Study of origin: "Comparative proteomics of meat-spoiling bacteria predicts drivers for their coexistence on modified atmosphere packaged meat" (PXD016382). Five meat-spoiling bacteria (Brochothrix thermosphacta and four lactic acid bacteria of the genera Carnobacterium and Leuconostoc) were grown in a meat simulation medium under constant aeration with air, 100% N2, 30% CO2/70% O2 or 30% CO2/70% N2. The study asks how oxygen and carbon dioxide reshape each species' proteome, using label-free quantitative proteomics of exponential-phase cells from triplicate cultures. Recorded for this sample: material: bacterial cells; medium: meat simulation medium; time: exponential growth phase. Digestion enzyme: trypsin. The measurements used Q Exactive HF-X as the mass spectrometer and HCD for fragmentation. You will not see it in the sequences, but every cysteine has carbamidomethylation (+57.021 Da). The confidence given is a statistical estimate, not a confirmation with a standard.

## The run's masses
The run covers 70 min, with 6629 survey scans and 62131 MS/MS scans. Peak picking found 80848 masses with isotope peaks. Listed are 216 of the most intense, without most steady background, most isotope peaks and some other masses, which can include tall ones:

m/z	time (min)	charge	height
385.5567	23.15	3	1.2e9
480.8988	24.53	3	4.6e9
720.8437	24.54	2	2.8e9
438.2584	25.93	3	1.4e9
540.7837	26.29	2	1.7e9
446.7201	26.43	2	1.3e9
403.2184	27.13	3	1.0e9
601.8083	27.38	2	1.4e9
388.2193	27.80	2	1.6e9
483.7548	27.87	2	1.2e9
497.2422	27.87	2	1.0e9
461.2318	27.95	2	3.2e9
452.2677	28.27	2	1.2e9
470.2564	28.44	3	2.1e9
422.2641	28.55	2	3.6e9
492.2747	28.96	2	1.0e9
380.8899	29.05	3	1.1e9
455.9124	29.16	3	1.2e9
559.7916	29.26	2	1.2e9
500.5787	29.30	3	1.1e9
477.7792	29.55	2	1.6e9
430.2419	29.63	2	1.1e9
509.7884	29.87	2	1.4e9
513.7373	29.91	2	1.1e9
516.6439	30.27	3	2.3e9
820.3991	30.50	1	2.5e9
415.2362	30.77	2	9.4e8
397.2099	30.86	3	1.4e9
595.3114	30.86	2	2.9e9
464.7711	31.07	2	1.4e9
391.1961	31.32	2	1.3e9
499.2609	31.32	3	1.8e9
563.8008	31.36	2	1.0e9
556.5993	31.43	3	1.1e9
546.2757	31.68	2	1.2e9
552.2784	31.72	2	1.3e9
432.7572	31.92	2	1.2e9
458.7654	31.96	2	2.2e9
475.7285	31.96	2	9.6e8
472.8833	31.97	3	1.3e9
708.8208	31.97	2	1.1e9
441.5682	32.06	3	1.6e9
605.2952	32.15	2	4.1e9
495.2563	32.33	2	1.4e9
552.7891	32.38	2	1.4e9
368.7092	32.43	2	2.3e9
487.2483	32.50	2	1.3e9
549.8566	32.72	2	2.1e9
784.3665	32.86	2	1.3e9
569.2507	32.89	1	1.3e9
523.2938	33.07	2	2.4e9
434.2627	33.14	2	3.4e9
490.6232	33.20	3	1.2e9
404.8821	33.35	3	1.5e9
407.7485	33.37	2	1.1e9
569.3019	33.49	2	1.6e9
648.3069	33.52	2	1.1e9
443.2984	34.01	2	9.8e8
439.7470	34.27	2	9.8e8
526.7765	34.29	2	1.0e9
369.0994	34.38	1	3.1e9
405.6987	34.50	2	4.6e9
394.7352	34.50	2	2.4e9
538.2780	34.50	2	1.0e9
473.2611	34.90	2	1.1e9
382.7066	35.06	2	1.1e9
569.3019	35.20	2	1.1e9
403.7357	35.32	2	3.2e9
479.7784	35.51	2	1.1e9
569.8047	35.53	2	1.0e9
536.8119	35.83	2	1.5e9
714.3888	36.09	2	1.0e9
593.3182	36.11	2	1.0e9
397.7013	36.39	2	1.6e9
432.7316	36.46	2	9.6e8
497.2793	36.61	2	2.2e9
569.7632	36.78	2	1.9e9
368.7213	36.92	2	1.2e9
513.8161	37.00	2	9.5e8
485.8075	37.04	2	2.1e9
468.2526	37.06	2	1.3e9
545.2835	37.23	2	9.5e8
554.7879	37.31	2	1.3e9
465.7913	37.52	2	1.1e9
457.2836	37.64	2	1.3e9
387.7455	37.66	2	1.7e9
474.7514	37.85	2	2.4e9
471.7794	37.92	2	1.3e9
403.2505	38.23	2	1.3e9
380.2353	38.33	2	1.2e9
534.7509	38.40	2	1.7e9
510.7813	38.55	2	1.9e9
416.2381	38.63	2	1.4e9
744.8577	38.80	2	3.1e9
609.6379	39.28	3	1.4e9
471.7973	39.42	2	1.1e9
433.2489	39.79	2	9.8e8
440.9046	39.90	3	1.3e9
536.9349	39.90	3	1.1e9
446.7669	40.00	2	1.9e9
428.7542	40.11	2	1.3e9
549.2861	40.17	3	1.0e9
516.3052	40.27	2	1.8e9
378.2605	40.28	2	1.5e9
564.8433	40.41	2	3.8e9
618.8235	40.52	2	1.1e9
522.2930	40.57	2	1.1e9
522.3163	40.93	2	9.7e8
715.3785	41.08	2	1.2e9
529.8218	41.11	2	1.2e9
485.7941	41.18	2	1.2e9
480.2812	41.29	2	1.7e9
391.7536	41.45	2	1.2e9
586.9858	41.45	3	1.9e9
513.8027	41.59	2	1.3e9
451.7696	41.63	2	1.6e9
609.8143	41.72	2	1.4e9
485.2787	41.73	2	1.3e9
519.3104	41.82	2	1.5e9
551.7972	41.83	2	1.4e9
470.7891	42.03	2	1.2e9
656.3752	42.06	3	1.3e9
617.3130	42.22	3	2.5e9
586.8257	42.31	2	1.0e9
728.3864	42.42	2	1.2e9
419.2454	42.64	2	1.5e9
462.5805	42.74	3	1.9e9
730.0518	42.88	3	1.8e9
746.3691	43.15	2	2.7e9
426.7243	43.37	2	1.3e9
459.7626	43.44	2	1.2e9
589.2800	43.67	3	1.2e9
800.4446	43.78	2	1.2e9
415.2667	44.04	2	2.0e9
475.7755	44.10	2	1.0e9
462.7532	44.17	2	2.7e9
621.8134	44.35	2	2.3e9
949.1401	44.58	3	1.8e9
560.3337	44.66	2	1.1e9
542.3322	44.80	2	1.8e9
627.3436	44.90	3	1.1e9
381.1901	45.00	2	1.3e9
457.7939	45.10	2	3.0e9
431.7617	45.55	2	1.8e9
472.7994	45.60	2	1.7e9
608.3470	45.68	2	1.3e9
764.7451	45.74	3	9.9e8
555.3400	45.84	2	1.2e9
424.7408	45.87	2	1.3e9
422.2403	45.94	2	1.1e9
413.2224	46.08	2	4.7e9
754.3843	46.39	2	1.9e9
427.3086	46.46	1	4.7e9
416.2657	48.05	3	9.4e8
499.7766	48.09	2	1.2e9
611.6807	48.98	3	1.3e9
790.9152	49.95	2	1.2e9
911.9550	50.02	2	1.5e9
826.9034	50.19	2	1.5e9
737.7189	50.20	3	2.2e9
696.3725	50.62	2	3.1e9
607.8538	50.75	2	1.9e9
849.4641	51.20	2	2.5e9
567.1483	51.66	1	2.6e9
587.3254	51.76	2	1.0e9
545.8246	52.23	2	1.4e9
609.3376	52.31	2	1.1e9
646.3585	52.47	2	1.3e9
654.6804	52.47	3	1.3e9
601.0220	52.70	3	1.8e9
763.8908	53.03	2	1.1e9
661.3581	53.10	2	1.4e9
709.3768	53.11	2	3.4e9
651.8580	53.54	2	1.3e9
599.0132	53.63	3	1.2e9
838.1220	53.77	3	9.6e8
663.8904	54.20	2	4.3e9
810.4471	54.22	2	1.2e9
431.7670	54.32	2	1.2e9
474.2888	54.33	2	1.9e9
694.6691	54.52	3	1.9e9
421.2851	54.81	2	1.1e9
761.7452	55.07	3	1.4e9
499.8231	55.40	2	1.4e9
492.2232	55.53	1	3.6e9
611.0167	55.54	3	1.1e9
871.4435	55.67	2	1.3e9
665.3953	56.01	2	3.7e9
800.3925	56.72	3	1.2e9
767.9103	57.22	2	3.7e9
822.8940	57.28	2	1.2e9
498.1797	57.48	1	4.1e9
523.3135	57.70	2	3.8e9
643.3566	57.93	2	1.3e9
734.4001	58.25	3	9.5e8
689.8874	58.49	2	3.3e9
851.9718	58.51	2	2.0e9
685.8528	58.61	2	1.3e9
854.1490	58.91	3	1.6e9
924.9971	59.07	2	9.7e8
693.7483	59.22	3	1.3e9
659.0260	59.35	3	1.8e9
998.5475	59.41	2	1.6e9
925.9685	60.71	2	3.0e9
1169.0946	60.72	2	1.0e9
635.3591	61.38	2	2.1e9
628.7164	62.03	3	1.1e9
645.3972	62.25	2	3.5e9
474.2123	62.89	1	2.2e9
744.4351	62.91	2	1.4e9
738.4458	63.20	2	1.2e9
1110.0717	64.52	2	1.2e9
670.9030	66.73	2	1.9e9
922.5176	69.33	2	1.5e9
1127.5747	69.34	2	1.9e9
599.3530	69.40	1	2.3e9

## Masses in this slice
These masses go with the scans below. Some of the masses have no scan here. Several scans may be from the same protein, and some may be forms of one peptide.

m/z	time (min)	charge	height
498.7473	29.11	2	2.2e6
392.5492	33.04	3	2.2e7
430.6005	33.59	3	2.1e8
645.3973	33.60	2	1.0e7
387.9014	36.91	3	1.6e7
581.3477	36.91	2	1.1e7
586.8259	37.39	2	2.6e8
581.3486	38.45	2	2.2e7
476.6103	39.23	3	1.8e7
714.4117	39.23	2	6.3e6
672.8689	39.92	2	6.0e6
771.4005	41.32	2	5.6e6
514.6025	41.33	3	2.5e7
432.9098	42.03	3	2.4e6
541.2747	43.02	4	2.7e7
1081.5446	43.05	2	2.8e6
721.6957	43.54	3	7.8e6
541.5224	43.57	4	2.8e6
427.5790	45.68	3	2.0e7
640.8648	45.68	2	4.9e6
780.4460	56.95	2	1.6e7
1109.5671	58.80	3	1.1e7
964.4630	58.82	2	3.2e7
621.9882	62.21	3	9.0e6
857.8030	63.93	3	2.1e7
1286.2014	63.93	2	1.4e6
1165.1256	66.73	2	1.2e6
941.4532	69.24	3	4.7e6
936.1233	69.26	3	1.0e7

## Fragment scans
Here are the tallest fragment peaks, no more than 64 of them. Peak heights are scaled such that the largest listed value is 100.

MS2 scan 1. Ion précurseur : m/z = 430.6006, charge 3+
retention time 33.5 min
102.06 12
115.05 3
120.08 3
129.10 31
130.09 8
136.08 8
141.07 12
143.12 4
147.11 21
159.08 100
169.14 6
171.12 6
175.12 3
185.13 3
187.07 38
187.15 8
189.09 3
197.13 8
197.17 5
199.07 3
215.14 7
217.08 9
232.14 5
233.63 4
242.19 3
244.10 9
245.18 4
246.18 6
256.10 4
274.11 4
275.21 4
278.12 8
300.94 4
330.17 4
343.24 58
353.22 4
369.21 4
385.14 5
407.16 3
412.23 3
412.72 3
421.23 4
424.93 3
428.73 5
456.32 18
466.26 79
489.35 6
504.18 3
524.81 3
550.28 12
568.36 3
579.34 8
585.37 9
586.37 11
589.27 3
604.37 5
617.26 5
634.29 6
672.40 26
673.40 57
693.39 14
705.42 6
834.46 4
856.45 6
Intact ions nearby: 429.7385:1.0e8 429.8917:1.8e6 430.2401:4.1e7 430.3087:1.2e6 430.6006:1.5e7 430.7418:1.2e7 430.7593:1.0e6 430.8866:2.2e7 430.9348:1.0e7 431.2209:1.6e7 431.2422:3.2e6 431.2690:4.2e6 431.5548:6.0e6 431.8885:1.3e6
Best candidate: KITLETDTLKK (high)
Source protein: DivIVA domain-containing protein (RAK27_15950, A0AAW9JTH2)
Labelled peaks:
Imm-E: 102.06
y1-H2O+: 129.10
y1-NH3+: 130.09
y1+: 147.11
b2+: 242.19
y4++: 245.18
y2+: 275.21
DTL internal: 330.17
b3+: 343.24
y6++: 353.22
prec-NH3+++: 424.93
b4+: 456.32
y4+: 489.35
y9++: 524.81
b5+: 585.37
y5+: 604.37
y6+: 705.42
y7+: 834.46

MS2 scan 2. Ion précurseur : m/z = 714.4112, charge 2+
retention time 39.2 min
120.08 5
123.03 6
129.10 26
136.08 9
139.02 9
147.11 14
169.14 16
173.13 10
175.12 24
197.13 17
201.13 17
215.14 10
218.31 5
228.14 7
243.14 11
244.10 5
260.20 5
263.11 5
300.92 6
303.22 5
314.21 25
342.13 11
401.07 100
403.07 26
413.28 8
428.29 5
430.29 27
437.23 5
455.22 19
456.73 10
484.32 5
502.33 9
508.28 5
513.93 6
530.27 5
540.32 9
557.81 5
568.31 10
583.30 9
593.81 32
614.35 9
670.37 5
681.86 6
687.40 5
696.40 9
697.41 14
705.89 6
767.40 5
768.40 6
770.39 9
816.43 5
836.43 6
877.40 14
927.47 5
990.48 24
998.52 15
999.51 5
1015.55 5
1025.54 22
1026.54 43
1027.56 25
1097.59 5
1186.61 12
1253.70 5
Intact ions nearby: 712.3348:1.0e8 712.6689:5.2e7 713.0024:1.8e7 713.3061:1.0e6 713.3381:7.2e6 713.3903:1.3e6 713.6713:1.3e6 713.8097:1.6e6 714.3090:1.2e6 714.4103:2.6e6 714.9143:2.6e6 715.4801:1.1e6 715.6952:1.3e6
Best candidate: SIIVAQEAADRVR (high)
Source protein: DivIVA domain-containing protein (RAK27_15950, A0AAW9JTH2)
Labelled peaks:
a2+: 173.13
y1+: 175.12
b2+: 201.13
b3+: 314.21
b4+: 413.28
y3+: 430.29
b5+: 484.32
y9++: 508.28
y10++: 557.81
y11++: 614.35
y6-NH3+: 670.37
y6+: 687.40
prec-NH3++: 705.89
y8-NH3+: 927.47
b10+: 998.52
y9+: 1015.55
y10-NH3+: 1097.59
b12+: 1253.70

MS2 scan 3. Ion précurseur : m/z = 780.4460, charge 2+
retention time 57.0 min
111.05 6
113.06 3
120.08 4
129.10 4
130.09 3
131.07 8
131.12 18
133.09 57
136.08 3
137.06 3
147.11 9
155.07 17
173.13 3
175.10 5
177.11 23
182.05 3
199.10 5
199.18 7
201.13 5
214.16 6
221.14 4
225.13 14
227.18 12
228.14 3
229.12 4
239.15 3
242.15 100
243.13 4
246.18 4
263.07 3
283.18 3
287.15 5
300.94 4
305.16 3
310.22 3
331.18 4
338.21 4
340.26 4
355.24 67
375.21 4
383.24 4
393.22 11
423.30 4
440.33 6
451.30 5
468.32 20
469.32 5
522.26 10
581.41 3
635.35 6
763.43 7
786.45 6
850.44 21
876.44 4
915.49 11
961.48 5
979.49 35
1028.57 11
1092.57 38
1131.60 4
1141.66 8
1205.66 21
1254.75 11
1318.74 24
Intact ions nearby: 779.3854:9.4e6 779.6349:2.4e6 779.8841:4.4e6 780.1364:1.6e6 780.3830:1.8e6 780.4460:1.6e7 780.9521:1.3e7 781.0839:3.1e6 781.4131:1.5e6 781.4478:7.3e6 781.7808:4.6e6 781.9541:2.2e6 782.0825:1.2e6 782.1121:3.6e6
Best candidate: LQLLIESQLEM(ox)VK (fairly high)
Source protein: DivIVA domain-containing protein (RAK27_15950, A0AAW9JTH2)
Labelled peaks:
y1-H2O+: 129.10
y1-NH3+: 130.09
y1+: 147.11
LL-CO internal: 199.18
a2+: 214.16
b2-NH3+: 225.13
LL internal: 227.18
b2+: 242.15
y2+: 246.18
b3-NH3+: 338.21
LLI internal: 340.26
b3+: 355.24
y3+: 393.22
a4+: 440.33
b4-NH3+: 451.30
b4+: 468.32
y4+: 522.26
b5+: 581.41
y5+: 635.35
y7-CH4SO+: 786.45
y7+: 850.44
y8-CH4SO+: 915.49
y8-H2O+: 961.48
y8+: 979.49
y9-CH4SO+: 1028.57
y9+: 1092.57
y10-CH4SO+: 1141.66
y10+: 1205.66
y11-CH4SO+: 1254.75
y11+: 1318.74

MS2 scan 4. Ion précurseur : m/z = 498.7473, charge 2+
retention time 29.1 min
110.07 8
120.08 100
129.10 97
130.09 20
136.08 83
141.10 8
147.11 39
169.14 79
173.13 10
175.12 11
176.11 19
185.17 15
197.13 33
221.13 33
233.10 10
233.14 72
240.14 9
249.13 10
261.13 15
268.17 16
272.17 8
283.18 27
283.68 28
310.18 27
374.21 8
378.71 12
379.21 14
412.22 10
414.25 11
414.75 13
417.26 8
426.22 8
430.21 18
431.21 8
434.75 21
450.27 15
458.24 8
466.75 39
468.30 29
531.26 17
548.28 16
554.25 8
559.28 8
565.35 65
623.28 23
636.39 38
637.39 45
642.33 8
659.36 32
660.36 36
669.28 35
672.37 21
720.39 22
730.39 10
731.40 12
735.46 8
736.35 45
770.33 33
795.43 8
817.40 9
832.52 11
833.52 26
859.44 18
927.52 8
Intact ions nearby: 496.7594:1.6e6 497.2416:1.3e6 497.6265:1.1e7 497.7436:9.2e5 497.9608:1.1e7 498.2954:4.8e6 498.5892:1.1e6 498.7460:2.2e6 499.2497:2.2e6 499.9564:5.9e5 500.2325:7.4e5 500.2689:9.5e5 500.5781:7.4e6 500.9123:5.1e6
Best candidate: M(ox)IIM(ox)EAEK (fairly high)
Source protein: DivIVA domain-containing protein (RAK27_15950, A0AAW9JTH2)
Labelled peaks:
y1-H2O+: 129.10
y1-NH3+: 130.09
y1+: 147.11
b2-CH4SO+: 197.13
a2+: 233.14
b2+: 261.13
b3+: 374.21
prec-CH4SO++: 466.75
y5-CH4SO+: 559.28
y5+: 623.28
y6-CH4SO+: 672.37
Probably co-isolated: RSGETKPVAPPVPR, 3+, precursor 497.63. Ions: y1+ 175.12, y2+ 272.17, b4+ 430.21, y4+ 468.30, b5+ 531.26, y5+ 565.35, y6+ 636.39, b6+ 659.36, y7+ 735.46, y8+ 832.52

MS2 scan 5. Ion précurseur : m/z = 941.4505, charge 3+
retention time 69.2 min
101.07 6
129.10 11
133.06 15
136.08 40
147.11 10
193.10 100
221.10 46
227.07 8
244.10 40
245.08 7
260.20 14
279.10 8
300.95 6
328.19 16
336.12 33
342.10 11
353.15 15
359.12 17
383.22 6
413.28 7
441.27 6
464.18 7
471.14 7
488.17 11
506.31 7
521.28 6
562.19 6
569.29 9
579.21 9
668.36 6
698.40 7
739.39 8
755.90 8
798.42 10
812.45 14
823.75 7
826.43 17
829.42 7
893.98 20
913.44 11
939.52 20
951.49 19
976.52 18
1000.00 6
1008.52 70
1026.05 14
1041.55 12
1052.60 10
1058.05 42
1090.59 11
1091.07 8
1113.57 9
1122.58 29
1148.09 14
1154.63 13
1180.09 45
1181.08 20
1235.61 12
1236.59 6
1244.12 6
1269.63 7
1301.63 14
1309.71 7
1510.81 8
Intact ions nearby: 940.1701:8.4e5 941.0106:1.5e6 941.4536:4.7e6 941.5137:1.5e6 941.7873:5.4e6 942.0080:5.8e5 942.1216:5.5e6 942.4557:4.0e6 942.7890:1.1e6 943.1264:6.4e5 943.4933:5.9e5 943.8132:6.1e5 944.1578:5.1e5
Best candidate: GYDQDEVNDYLDQIIKDYEM(ox)VLK (high)
Source protein: DivIVA domain-containing protein (RAK27_15950, A0AAW9JTH2)
Labelled peaks:
Imm-Q: 101.07
y1-H2O+: 129.10
Imm-Y: 136.08
y1+: 147.11
a2+: 193.10
b2+: 221.10
DQ internal: 244.10
y2+: 260.20
YD internal: 279.10
b3+: 336.12
DQD internal: 359.12
b4+: 464.18
DQDE internal: 488.17
y4+: 506.31
y8++: 521.28
b5-NH3+: 562.19
b5+: 579.21
y11++: 698.40
y12++: 755.90
y6+: 798.42
y13++: 812.45
y14++: 893.98
y7+: 913.44
y15++: 951.49
y16-CH4SO++: 976.52
y16-NH3++: 1000.00
y16++: 1008.52
y17-CH4SO++: 1026.05
y8+: 1041.55
y17++: 1058.05
y18-H2O++: 1113.57
y18++: 1122.58
y19-CH4SO++: 1148.09
y9+: 1154.63
y19++: 1180.09
y20-NH3++: 1235.61
y20++: 1244.12
y21-CH4SO++: 1269.63
y21++: 1301.63
y12+: 1510.81

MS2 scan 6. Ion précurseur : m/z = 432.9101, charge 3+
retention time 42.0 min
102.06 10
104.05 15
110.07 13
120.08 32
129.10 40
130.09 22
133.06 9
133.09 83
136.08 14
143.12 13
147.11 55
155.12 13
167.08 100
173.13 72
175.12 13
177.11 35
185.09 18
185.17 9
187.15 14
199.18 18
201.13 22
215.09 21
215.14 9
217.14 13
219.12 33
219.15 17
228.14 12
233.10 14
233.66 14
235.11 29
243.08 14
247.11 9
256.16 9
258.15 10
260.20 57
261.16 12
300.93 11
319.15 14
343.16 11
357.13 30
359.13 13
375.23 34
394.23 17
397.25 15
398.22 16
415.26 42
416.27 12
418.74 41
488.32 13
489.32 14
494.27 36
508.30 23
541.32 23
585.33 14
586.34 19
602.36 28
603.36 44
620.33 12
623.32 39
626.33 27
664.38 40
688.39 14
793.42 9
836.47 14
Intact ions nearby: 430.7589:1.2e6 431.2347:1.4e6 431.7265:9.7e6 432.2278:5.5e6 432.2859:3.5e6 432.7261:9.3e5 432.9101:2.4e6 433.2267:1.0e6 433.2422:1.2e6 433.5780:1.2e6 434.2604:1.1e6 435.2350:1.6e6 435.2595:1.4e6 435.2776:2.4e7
Best candidate: M(ox)VLTPLDIHNK (high)
Source protein: DivIVA domain-containing protein (RAK27_15950, A0AAW9JTH2)
Labelled peaks:
Imm-M: 104.05
Imm-H: 110.07
y1-H2O+: 129.10
y1-NH3+: 130.09
y1+: 147.11
a2+: 219.12
b2+: 247.11
y4++: 256.16
y2+: 261.16
b4-CH4SO+: 397.25
y3+: 398.22
y7++: 418.74
y5+: 626.33
y7+: 836.47

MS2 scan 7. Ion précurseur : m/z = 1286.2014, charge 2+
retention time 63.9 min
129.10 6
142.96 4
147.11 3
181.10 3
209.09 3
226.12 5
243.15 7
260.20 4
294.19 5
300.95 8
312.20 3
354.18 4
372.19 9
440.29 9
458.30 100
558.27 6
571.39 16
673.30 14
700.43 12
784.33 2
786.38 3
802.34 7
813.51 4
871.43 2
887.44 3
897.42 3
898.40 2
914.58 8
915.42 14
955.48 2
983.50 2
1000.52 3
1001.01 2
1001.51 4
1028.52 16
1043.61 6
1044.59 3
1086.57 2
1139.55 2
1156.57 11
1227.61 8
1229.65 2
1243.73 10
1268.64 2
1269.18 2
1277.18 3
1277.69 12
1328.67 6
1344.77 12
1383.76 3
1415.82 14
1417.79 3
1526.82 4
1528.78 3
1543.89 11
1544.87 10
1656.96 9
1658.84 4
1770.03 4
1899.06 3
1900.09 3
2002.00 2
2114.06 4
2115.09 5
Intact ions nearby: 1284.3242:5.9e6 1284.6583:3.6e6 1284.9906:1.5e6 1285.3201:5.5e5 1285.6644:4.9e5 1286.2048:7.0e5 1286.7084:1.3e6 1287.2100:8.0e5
Best candidate: NKEWDELLQATSLETIEIPTLK (high)
Source protein: DivIVA domain-containing protein (RAK27_15950, A0AAW9JTH2)
Labelled peaks:
y1-H2O+: 129.10
y1+: 147.11
b2-NH3+: 226.12
b2+: 243.15
y2+: 260.20
IPT-H2O internal: 294.19
IPT internal: 312.20
b3-H2O+: 354.18
b3+: 372.19
y4-H2O+: 440.29
y4+: 458.30
b4+: 558.27
y5+: 571.39
b5+: 673.30
y6+: 700.43
b6-H2O+: 784.33
b6+: 802.34
y7+: 813.51
b15-NH3++: 871.43
b7-H2O+: 897.42
b7-NH3+: 898.40
y8+: 914.58
b7+: 915.42
a8+: 1000.52
b17++: 1001.01
b17++ isotope: 1001.51
b8+: 1028.52
y9+: 1043.61
b9-NH3+: 1139.55
b9+: 1156.57
b10+: 1227.61
y11+: 1243.73
prec-H2O++: 1277.18
prec-NH3++: 1277.69
b11+: 1328.67
y12+: 1344.77
y13+: 1415.82
y14-NH3+: 1526.82
b13+: 1528.78
y14+: 1543.89
y15+: 1656.96
y16+: 1770.03
y17+: 1899.06
b18+: 2114.06

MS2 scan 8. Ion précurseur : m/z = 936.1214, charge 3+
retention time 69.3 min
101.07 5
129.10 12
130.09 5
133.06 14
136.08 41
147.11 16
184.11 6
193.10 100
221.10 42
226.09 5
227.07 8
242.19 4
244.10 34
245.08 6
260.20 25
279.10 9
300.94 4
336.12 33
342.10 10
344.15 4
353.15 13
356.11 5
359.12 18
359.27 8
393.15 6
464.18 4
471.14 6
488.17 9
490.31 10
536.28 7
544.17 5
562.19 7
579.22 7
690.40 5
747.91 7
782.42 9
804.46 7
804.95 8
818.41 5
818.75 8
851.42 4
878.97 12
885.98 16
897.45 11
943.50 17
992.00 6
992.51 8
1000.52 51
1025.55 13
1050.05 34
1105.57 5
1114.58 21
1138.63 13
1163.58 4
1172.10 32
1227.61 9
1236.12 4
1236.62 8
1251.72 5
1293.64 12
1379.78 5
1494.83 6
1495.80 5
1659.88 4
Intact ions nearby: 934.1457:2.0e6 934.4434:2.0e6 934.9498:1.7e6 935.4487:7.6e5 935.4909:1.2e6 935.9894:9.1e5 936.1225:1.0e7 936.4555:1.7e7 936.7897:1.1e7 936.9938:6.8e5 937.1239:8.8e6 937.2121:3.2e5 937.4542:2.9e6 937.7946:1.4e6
Compared with scan 5, the neutral mass is about 15.99 Da lighter. Shared peaks include that scan's b2+, b3+, b4+, b5+, y1+ and y2+. Shifted by that mass: scan 5's y4+ to 490.31, y6+ to 782.42, y7+ to 897.45, y8+ to 1025.55, y9+ to 1138.63.
Best candidate: GYDQDEVNDYLDQIIKDYEMVLK (high)
Source protein: DivIVA domain-containing protein (RAK27_15950, A0AAW9JTH2)
Labelled peaks:
Imm-Q: 101.07
y1-H2O+: 129.10
y1-NH3+: 130.09
Imm-Y: 136.08
y1+: 147.11
a2+: 193.10
b2+: 221.10
y2-H2O+: 242.19
DQ internal: 244.10
y2+: 260.20
YD internal: 279.10
b3+: 336.12
DEV internal: 344.15
DQD internal: 359.12
y3+: 359.27
NDY internal: 393.15
b4+: 464.18
DQDE internal: 488.17
y4+: 490.31
b5-NH3+: 562.19
b5+: 579.22
y11++: 690.40
y12++: 747.91
y6+: 782.42
y13++: 804.46
y14++: 885.98
y7+: 897.45
y15++: 943.50
y16-NH3++: 992.00
y16-NH3++ isotope: 992.51
y16++: 1000.52
y8+: 1025.55
y17++: 1050.05
y18-H2O++: 1105.57
y18++: 1114.58
y9+: 1138.63
y19-NH3++: 1163.58
y19++: 1172.10
y20-NH3++: 1227.61
y20++: 1236.12
y20++ isotope: 1236.62
y10+: 1251.72
y21++: 1293.64
y11+: 1379.78

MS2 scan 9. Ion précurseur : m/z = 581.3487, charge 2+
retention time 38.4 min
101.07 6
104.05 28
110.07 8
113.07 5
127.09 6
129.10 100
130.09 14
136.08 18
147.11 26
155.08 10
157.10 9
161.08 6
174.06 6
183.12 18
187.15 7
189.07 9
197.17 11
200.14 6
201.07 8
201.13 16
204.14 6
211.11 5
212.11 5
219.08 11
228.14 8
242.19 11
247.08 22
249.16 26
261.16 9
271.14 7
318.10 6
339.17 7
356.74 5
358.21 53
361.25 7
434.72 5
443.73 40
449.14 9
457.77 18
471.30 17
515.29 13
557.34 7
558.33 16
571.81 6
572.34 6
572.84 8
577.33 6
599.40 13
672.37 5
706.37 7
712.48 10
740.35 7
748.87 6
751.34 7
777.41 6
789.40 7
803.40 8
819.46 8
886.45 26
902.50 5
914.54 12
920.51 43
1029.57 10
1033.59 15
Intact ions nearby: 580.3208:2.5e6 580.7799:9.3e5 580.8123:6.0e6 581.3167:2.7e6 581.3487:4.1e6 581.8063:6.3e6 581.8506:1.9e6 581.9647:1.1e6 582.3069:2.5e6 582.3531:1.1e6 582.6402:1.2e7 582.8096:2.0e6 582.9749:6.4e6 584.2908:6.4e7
Against scan 1, the neutral mass is about 128.10 Da lighter. Shared peaks include scan 1's b2+ and y1+. Moved by the same mass: scan 1's y4+ to 361.25 (y3+ here), y6+ to 577.33 (y5+ here), y7+ to 706.37 (y6+ here).
Best candidate: KITLETDTLK (high)
Source protein: DivIVA domain-containing protein (RAK27_15950, A0AAW9JTH2)
Labelled peaks:
y1-H2O+: 129.10
y1-NH3+: 130.09
y1+: 147.11
b2+: 242.19
y3+: 361.25
prec-NH3++: 572.84
y5+: 577.33
y6+: 706.37
y7+: 819.46
b8+: 902.50
y8+: 920.51
y9+: 1033.59

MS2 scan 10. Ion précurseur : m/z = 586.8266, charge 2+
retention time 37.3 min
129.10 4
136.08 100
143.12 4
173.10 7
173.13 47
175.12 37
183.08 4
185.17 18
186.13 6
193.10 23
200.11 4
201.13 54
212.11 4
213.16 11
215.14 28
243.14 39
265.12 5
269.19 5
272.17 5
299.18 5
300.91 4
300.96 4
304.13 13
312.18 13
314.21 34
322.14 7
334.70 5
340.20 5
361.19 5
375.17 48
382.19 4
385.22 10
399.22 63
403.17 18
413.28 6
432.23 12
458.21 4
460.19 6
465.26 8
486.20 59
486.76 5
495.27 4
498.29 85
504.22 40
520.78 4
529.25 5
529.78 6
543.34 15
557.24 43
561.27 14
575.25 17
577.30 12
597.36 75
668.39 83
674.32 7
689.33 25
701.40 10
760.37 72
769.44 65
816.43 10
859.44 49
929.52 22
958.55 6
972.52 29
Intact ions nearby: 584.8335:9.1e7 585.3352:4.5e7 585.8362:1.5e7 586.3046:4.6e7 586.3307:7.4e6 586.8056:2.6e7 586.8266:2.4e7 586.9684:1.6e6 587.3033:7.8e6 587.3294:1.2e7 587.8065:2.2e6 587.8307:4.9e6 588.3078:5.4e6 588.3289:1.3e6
Relative to scan 2, the neutral mass is about 255.17 Da lighter. Shared peaks include that scan's b2+, b3+, b4+ and y1+. Shifted by that mass, divided by the ion's charge: that scan's y6+ to 432.23 (y4+ here), y9+ to 760.37 (y7+ here), y11++ to 486.76 (y9++ here).
Best candidate: SIIVAQEAADR (high)
Source protein: DivIVA domain-containing protein (RAK27_15950, A0AAW9JTH2)
Labelled peaks:
a2+: 173.13
y1+: 175.12
b2+: 201.13
b3+: 314.21
y3+: 361.19
b4+: 413.28
y4+: 432.23
y9++: 486.76
y5+: 561.27
y6+: 689.33
y7+: 760.37
y8+: 859.44
y9+: 972.52

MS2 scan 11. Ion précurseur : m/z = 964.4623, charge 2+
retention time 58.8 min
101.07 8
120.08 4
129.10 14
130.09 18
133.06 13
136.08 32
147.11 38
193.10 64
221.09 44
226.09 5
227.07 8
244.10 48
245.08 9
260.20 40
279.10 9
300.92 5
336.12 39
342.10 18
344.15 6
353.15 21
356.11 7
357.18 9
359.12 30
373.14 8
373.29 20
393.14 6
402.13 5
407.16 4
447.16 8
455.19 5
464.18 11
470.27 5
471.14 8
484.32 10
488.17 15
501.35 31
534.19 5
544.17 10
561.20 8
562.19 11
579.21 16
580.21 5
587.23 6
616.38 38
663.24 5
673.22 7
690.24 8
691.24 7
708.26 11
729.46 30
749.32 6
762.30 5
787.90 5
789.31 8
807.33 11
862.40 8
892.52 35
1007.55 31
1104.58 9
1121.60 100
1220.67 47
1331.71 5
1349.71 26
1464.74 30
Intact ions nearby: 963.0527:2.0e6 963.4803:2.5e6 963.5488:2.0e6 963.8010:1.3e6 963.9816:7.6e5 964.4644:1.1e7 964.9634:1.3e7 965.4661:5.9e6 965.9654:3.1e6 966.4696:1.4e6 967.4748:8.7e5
Against scan 8, the neutral mass is about 878.43 Da lighter. Recurring here: that scan's b2+, b3+, b4+, b5+, y1+ and y2+. Shifted by that mass: that scan's y10+ to 373.29 (y3+ here), y11+ to 501.35 (y4+ here).
Best candidate: GYDQDEVNDYLDQIIK (high)
Source protein: DivIVA domain-containing protein (RAK27_15950, A0AAW9JTH2)
Labelled peaks:
Imm-Q: 101.07
y1-H2O+: 129.10
y1-NH3+: 130.09
Imm-Y: 136.08
y1+: 147.11
a2+: 193.10
b2+: 221.09
DQ internal: 244.10
y2+: 260.20
YD internal: 279.10
b3+: 336.12
DEV internal: 344.15
LDQ internal: 357.18
DQD internal: 359.12
QDE internal: 373.14
y3+: 373.29
NDY internal: 393.14
YDQ internal: 407.16
b4-NH3+: 447.16
b4+: 464.18
LDQI internal: 470.27
y4-NH3+: 484.32
DQDE internal: 488.17
y4+: 501.35
b5-H2O+: 561.20
b5-NH3+: 562.19
b5+: 579.21
y5+: 616.38
b6-H2O+: 690.24
b6-NH3+: 691.24
b6+: 708.26
y6+: 729.46
y13-H2O++: 787.90
b7+: 807.33
y7+: 892.52
y8+: 1007.55
y9-NH3+: 1104.58
y9+: 1121.60
y10+: 1220.67
y11-H2O+: 1331.71
y11+: 1349.71
y12+: 1464.74

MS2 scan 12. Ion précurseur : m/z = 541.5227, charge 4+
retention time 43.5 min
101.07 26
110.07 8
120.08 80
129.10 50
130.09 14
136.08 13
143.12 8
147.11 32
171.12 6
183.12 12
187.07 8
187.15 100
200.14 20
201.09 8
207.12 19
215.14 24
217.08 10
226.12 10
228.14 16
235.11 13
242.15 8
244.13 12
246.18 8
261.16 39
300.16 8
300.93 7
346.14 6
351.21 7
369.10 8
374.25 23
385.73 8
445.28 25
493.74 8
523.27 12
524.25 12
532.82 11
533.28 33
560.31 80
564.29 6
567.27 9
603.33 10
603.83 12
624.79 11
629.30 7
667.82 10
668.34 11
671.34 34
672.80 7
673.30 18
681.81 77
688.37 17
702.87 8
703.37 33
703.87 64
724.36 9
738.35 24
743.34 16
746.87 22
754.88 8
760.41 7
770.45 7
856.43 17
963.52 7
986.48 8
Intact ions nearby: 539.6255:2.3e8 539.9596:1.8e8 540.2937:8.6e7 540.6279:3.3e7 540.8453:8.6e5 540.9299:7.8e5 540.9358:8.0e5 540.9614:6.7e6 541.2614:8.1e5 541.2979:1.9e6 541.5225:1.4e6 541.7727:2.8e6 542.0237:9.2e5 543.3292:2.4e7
Best candidate: FSEEKVEHFN(deam)NLQDALNK (fairly high); FSEEKVEHFNN(deam)LQDALNK (very low)
These differ only in where the modification sits.
Source protein: DivIVA domain-containing protein (RAK27_15950, A0AAW9JTH2)
Labelled peaks (best match):
Imm-Q: 101.07
Imm-H: 110.07
Imm-F: 120.08
y1-H2O+: 129.10
y1-NH3+: 130.09
y1+: 147.11
DA internal: 187.07
NL-CO internal: 200.14
a2+: 207.12
NL internal: 228.14
b2+: 235.11
LQ internal: 242.15
y2-NH3+: 244.13
y2+: 261.16
DAL internal: 300.16
b3-H2O+: 346.14
y3+: 374.25
y4+: 445.28
b8++: 493.74
y5+: 560.31
b9++: 567.27
b10++: 624.79
y6-NH3+: 671.34
b11-H2O++: 672.80
b11-NH3++: 673.30
b11++: 681.81
y6+: 688.37
b12++: 738.35
b8+: 986.48

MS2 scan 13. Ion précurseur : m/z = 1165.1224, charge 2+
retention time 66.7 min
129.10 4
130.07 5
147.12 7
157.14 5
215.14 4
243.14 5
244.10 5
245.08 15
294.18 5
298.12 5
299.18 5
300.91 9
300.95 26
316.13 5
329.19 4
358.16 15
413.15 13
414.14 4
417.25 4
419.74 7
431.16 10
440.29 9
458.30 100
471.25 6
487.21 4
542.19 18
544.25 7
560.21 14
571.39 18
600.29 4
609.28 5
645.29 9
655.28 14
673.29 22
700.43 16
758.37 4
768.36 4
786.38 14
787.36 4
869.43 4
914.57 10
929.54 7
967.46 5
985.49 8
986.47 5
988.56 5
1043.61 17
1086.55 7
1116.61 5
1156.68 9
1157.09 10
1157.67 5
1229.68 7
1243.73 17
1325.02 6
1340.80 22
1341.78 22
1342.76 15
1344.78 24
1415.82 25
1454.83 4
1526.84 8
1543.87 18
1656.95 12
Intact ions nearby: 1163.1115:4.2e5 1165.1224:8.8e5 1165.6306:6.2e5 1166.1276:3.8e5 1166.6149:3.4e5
Relative to scan 7, this peptide measures about 242.16 Da lighter. Recurring here: that scan's y6+, y8+, y9+, y11+, y12+, y13+, y14+ and y15+. Moved by the same mass: scan 7's b8+ to 786.38 (b6+ here).
Best candidate: EWDELLQATSLETIEIPTLK (fairly high)
Source protein: DivIVA domain-containing protein (RAK27_15950, A0AAW9JTH2)
Labelled peaks:
y1-H2O+: 129.10
y1+: 147.12
TI internal: 215.14
EL internal: 243.14
DE internal: 245.08
b2-H2O+: 298.12
b2+: 316.13
DEL internal: 358.16
b3-H2O+: 413.15
b3+: 431.16
y4-H2O+: 440.29
y4+: 458.30
DELL internal: 471.25
b4-H2O+: 542.19
WDEL internal: 544.25
b4+: 560.21
y5+: 571.39
a5+: 645.29
b5-H2O+: 655.28
b5+: 673.29
y6+: 700.43
b6-H2O+: 768.36
b6+: 786.38
y8+: 914.57
b8-H2O+: 967.46
y9+: 1043.61
y10+: 1156.68
y11+: 1243.73
y12+: 1344.78
y13+: 1415.82
y14-NH3+: 1526.84
y14+: 1543.87
y15+: 1656.95

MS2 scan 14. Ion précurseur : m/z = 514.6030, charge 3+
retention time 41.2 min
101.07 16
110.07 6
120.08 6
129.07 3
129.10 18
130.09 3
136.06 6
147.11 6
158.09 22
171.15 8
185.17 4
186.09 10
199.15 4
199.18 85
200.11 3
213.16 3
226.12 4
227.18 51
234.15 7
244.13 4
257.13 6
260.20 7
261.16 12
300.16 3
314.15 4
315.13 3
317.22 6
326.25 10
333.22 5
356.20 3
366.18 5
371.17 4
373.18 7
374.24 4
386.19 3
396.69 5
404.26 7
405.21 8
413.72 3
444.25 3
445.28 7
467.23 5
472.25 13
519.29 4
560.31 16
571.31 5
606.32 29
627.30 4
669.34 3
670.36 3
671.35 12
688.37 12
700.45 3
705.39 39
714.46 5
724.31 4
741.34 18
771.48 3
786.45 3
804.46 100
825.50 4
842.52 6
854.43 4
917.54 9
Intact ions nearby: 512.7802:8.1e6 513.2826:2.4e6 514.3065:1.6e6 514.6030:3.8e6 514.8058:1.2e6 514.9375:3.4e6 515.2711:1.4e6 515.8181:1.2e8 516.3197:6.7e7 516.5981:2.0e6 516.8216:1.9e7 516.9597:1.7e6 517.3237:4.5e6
Relative to scan 12, this peptide measures about 621.27 Da lighter. The peaks in common include scan 12's y1+, y2+, y3+, y4+, y5+ and y6+. Shifted by that mass, divided by the ion's charge: scan 12's b10++ to 314.15 (b5++ here), b11++ to 371.17 (b6++ here).
Best candidate: VEHFNNLQDALNK (high)
Source protein: DivIVA domain-containing protein (RAK27_15950, A0AAW9JTH2)
Labelled peaks:
Imm-Q: 101.07
Imm-H: 110.07
Imm-F: 120.08
y1-H2O+: 129.10
y1-NH3+: 130.09
y1+: 147.11
y2-NH3+: 244.13
b4++: 257.13
y2+: 261.16
DAL internal: 300.16
b5++: 314.15
QDA internal: 315.13
NLQ internal: 356.20
b3+: 366.18
b6++: 371.17
y3+: 374.24
y4+: 445.28
y5+: 560.31
b5+: 627.30
y6-H2O+: 670.36
y6-NH3+: 671.35
y6+: 688.37
b6-NH3+: 724.31
b6+: 741.34
b7+: 854.43

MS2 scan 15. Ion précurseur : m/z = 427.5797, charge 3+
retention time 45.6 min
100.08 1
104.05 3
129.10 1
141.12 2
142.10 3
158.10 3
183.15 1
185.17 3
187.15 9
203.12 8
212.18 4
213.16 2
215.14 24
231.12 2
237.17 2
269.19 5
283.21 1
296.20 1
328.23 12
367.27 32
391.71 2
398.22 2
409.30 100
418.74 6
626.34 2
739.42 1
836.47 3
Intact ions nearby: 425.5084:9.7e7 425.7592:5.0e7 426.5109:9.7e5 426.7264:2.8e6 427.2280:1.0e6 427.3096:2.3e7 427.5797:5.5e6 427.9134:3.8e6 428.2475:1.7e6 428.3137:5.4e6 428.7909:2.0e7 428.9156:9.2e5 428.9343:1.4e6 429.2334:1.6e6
Compared with scan 6, the neutral mass is about 15.99 Da lighter. Shared peaks include scan 6's y3+, y5+, y7+ and y7++. Moved by the same mass: scan 6's b2+ to 231.12.
Best candidate: MVLTPLDIHNK (fairly high)
Source protein: DivIVA domain-containing protein (RAK27_15950, A0AAW9JTH2)
Labelled peaks:
Imm-M: 104.05
y1-H2O+: 129.10
a2+: 203.12
b2+: 231.12
y3+: 398.22
y7++: 418.74
y5+: 626.34
y6+: 739.42
y7+: 836.47

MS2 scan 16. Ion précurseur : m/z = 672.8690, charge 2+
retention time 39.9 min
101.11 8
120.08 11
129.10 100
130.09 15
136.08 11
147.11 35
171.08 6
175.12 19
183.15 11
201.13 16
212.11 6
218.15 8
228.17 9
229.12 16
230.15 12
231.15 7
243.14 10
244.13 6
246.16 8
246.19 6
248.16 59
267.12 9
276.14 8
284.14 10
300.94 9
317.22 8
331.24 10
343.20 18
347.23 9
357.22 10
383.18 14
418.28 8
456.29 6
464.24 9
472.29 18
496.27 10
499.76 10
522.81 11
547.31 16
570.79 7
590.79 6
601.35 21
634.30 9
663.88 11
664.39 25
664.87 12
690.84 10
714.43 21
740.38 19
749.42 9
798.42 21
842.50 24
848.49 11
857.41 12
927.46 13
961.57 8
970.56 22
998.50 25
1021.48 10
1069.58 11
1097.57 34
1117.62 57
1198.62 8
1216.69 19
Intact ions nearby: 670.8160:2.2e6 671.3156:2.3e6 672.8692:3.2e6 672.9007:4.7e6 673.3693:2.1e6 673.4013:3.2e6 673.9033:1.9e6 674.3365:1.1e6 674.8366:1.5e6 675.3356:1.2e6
Best candidate: NADRLLDEAVTK (high)
Source protein: DivIVA domain-containing protein (RAK27_15950, A0AAW9JTH2)
Labelled peaks:
Imm-K: 101.11
y1-H2O+: 129.10
y1-NH3+: 130.09
y1+: 147.11
y2-H2O+: 230.15
y2+: 248.16
y3+: 347.23
y4+: 418.28
b8++: 464.24
b9++: 499.76
y9++: 522.81
y5+: 547.31
b7+: 798.42
b8+: 927.46
b9+: 998.50
a10+: 1069.58
b10+: 1097.57
b11+: 1198.62

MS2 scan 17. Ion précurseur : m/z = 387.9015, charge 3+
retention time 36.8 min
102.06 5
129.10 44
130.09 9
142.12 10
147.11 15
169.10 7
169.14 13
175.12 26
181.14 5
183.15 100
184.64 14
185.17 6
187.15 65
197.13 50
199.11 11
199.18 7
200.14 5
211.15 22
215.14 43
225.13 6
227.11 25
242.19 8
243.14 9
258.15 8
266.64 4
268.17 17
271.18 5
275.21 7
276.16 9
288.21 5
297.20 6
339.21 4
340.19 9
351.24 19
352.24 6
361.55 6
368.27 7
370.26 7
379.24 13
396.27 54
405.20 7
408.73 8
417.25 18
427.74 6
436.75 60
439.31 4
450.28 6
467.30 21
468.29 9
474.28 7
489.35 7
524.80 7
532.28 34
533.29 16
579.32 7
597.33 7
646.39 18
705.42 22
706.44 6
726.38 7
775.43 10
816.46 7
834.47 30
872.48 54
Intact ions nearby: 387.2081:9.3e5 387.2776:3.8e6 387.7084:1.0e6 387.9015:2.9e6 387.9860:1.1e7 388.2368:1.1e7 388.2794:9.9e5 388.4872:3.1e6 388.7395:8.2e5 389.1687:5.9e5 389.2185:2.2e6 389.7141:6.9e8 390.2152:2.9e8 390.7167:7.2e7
Compared with scan 1, the neutral mass is about 128.10 Da lighter. Shared peaks include scan 1's y1+, y2+, y4+, y6+, y7+ and y9++. Shifted by that mass: scan 1's b3+ to 215.14 (b2+ here).
Best candidate: ITLETDTLKK (high)
Source protein: DivIVA domain-containing protein (RAK27_15950, A0AAW9JTH2)
Labelled peaks:
Imm-E: 102.06
y1-H2O+: 129.10
y1-NH3+: 130.09
y1+: 147.11
a2+: 187.15
b2-H2O+: 197.13
b2+: 215.14
y2+: 275.21
y7-H2O++: 408.73
y8++: 474.28
y4+: 489.35
y9++: 524.80
y6+: 705.42
y7-H2O+: 816.46
y7+: 834.47
Probably co-isolated: KAPVAPIPEIKEEK, 4+, precursor 387.99. Ions: b2+ 200.14, y2+ 276.16, b3+ 297.20, b4+ 396.27, y3+ 405.20, b5+ 467.30, y5+ 646.39, y6+ 775.43, y7+ 872.48

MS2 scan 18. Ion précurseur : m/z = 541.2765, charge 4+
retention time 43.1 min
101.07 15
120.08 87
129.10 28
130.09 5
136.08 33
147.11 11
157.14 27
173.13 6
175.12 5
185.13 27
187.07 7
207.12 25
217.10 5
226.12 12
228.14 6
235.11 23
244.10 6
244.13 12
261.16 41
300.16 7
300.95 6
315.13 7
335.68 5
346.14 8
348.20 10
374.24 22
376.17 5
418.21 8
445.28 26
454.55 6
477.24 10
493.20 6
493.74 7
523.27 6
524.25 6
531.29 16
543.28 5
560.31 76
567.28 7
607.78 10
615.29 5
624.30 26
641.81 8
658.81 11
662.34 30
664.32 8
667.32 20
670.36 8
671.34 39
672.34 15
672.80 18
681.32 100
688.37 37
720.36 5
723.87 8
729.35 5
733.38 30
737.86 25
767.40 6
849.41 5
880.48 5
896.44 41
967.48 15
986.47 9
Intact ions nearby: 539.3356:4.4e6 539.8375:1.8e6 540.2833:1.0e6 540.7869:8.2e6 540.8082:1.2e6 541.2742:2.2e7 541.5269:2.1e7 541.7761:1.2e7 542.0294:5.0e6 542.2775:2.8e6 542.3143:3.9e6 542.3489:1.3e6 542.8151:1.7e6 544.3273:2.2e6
Against scan 12, the neutral mass is about 0.98 Da lighter. Shared peaks include that scan's b8++, b9++, y1+, y2+, y3+, y4+, y5+ and y6+. Shifted by that mass, divided by the ion's charge: scan 12's b10++ to 624.30, b11++ to 681.32, b12++ to 737.86.
Best candidate: FSEEKVEHFNNLQDALNK (high)
Source protein: DivIVA domain-containing protein (RAK27_15950, A0AAW9JTH2)
Labelled peaks:
Imm-Q: 101.07
Imm-F: 120.08
y1-H2O+: 129.10
y1-NH3+: 130.09
y1+: 147.11
DA internal: 187.07
a2+: 207.12
b2-H2O+: 217.10
NL internal: 228.14
b2+: 235.11
QD internal: 244.10
y2-NH3+: 244.13
y2+: 261.16
DAL internal: 300.16
QDA internal: 315.13
y6-H2O++: 335.68
b3-H2O+: 346.14
y3+: 374.24
FNN internal: 376.17
y4+: 445.28
b11+++: 454.55
b4+: 493.20
b8++: 493.74
y5-NH3+: 543.28
y5+: 560.31
b9++: 567.28
b10-H2O++: 615.29
b10++: 624.30
y6-H2O+: 670.36
y6-NH3+: 671.34
y17+++: 672.34
b11-NH3++: 672.80
b11++: 681.32
y6+: 688.37
b6+: 720.36
b12-NH3++: 729.35
b12++: 737.86
b7+: 849.41
b8+: 986.47
Probably co-isolated: IAYAMLQDR, 2+, precursor 540.79. Ions: y1+ 175.12, b2+ 185.13, b3+ 348.20, y3+ 418.21, y4+ 531.29, y5+ 662.34, y6+ 733.38, y7+ 896.44, y8+ 967.48

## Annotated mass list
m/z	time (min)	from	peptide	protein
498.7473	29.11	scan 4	M(ox)IIM(ox)EAEK	DivIVA domain-containing protein (A0AAW9JTH2)
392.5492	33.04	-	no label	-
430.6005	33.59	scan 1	KITLETDTLKK	DivIVA domain-containing protein (A0AAW9JTH2)
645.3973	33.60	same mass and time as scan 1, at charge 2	KITLETDTLKK	DivIVA domain-containing protein (A0AAW9JTH2)
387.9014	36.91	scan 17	ITLETDTLKK	DivIVA domain-containing protein (A0AAW9JTH2)
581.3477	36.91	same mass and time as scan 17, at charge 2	ITLETDTLKK	DivIVA domain-containing protein (A0AAW9JTH2)
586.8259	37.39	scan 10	SIIVAQEAADR	DivIVA domain-containing protein (A0AAW9JTH2)
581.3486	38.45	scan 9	KITLETDTLK	DivIVA domain-containing protein (A0AAW9JTH2)
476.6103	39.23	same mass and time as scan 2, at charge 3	SIIVAQEAADRVR	DivIVA domain-containing protein (A0AAW9JTH2)
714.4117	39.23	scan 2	SIIVAQEAADRVR	DivIVA domain-containing protein (A0AAW9JTH2)
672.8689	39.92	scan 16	NADRLLDEAVTK	DivIVA domain-containing protein (A0AAW9JTH2)
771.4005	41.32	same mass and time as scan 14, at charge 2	VEHFNNLQDALNK	DivIVA domain-containing protein (A0AAW9JTH2)
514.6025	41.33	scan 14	VEHFNNLQDALNK	DivIVA domain-containing protein (A0AAW9JTH2)
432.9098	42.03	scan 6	M(ox)VLTPLDIHNK	DivIVA domain-containing protein (A0AAW9JTH2)
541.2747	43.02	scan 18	FSEEKVEHFNNLQDALNK	DivIVA domain-containing protein (A0AAW9JTH2)
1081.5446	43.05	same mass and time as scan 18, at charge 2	FSEEKVEHFNNLQDALNK	DivIVA domain-containing protein (A0AAW9JTH2)
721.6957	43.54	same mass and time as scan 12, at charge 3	FSEEKVEHFN(deam)NLQDALNK (site uncertain)	DivIVA domain-containing protein (A0AAW9JTH2)
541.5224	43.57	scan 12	FSEEKVEHFN(deam)NLQDALNK (site uncertain)	DivIVA domain-containing protein (A0AAW9JTH2)
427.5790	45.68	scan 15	MVLTPLDIHNK	DivIVA domain-containing protein (A0AAW9JTH2)
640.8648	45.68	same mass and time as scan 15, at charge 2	MVLTPLDIHNK	DivIVA domain-containing protein (A0AAW9JTH2)
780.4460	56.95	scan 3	LQLLIESQLEM(ox)VK	DivIVA domain-containing protein (A0AAW9JTH2)
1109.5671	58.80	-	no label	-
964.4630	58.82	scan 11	GYDQDEVNDYLDQIIK	DivIVA domain-containing protein (A0AAW9JTH2)
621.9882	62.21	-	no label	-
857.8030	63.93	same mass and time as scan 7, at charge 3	NKEWDELLQATSLETIEIPTLK	DivIVA domain-containing protein (A0AAW9JTH2)
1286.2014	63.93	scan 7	NKEWDELLQATSLETIEIPTLK	DivIVA domain-containing protein (A0AAW9JTH2)
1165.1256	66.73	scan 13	EWDELLQATSLETIEIPTLK	DivIVA domain-containing protein (A0AAW9JTH2)
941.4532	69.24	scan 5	GYDQDEVNDYLDQIIKDYEM(ox)VLK	DivIVA domain-containing protein (A0AAW9JTH2)
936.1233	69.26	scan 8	GYDQDEVNDYLDQIIKDYEMVLK	DivIVA domain-containing protein (A0AAW9JTH2)

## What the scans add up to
- Scans 1, 2, 3, 4, 5, 6, 7, 8, 9, 10, 11, 12, 13, 14, 15, 16, 17 and 18: 15 peptides of DivIVA domain-containing protein (RAK27_15950, A0AAW9JTH2). These scans cover residues 1-11, 19-41, 52-82, 91-110, 113-123 and 132-166 of its 221 residues.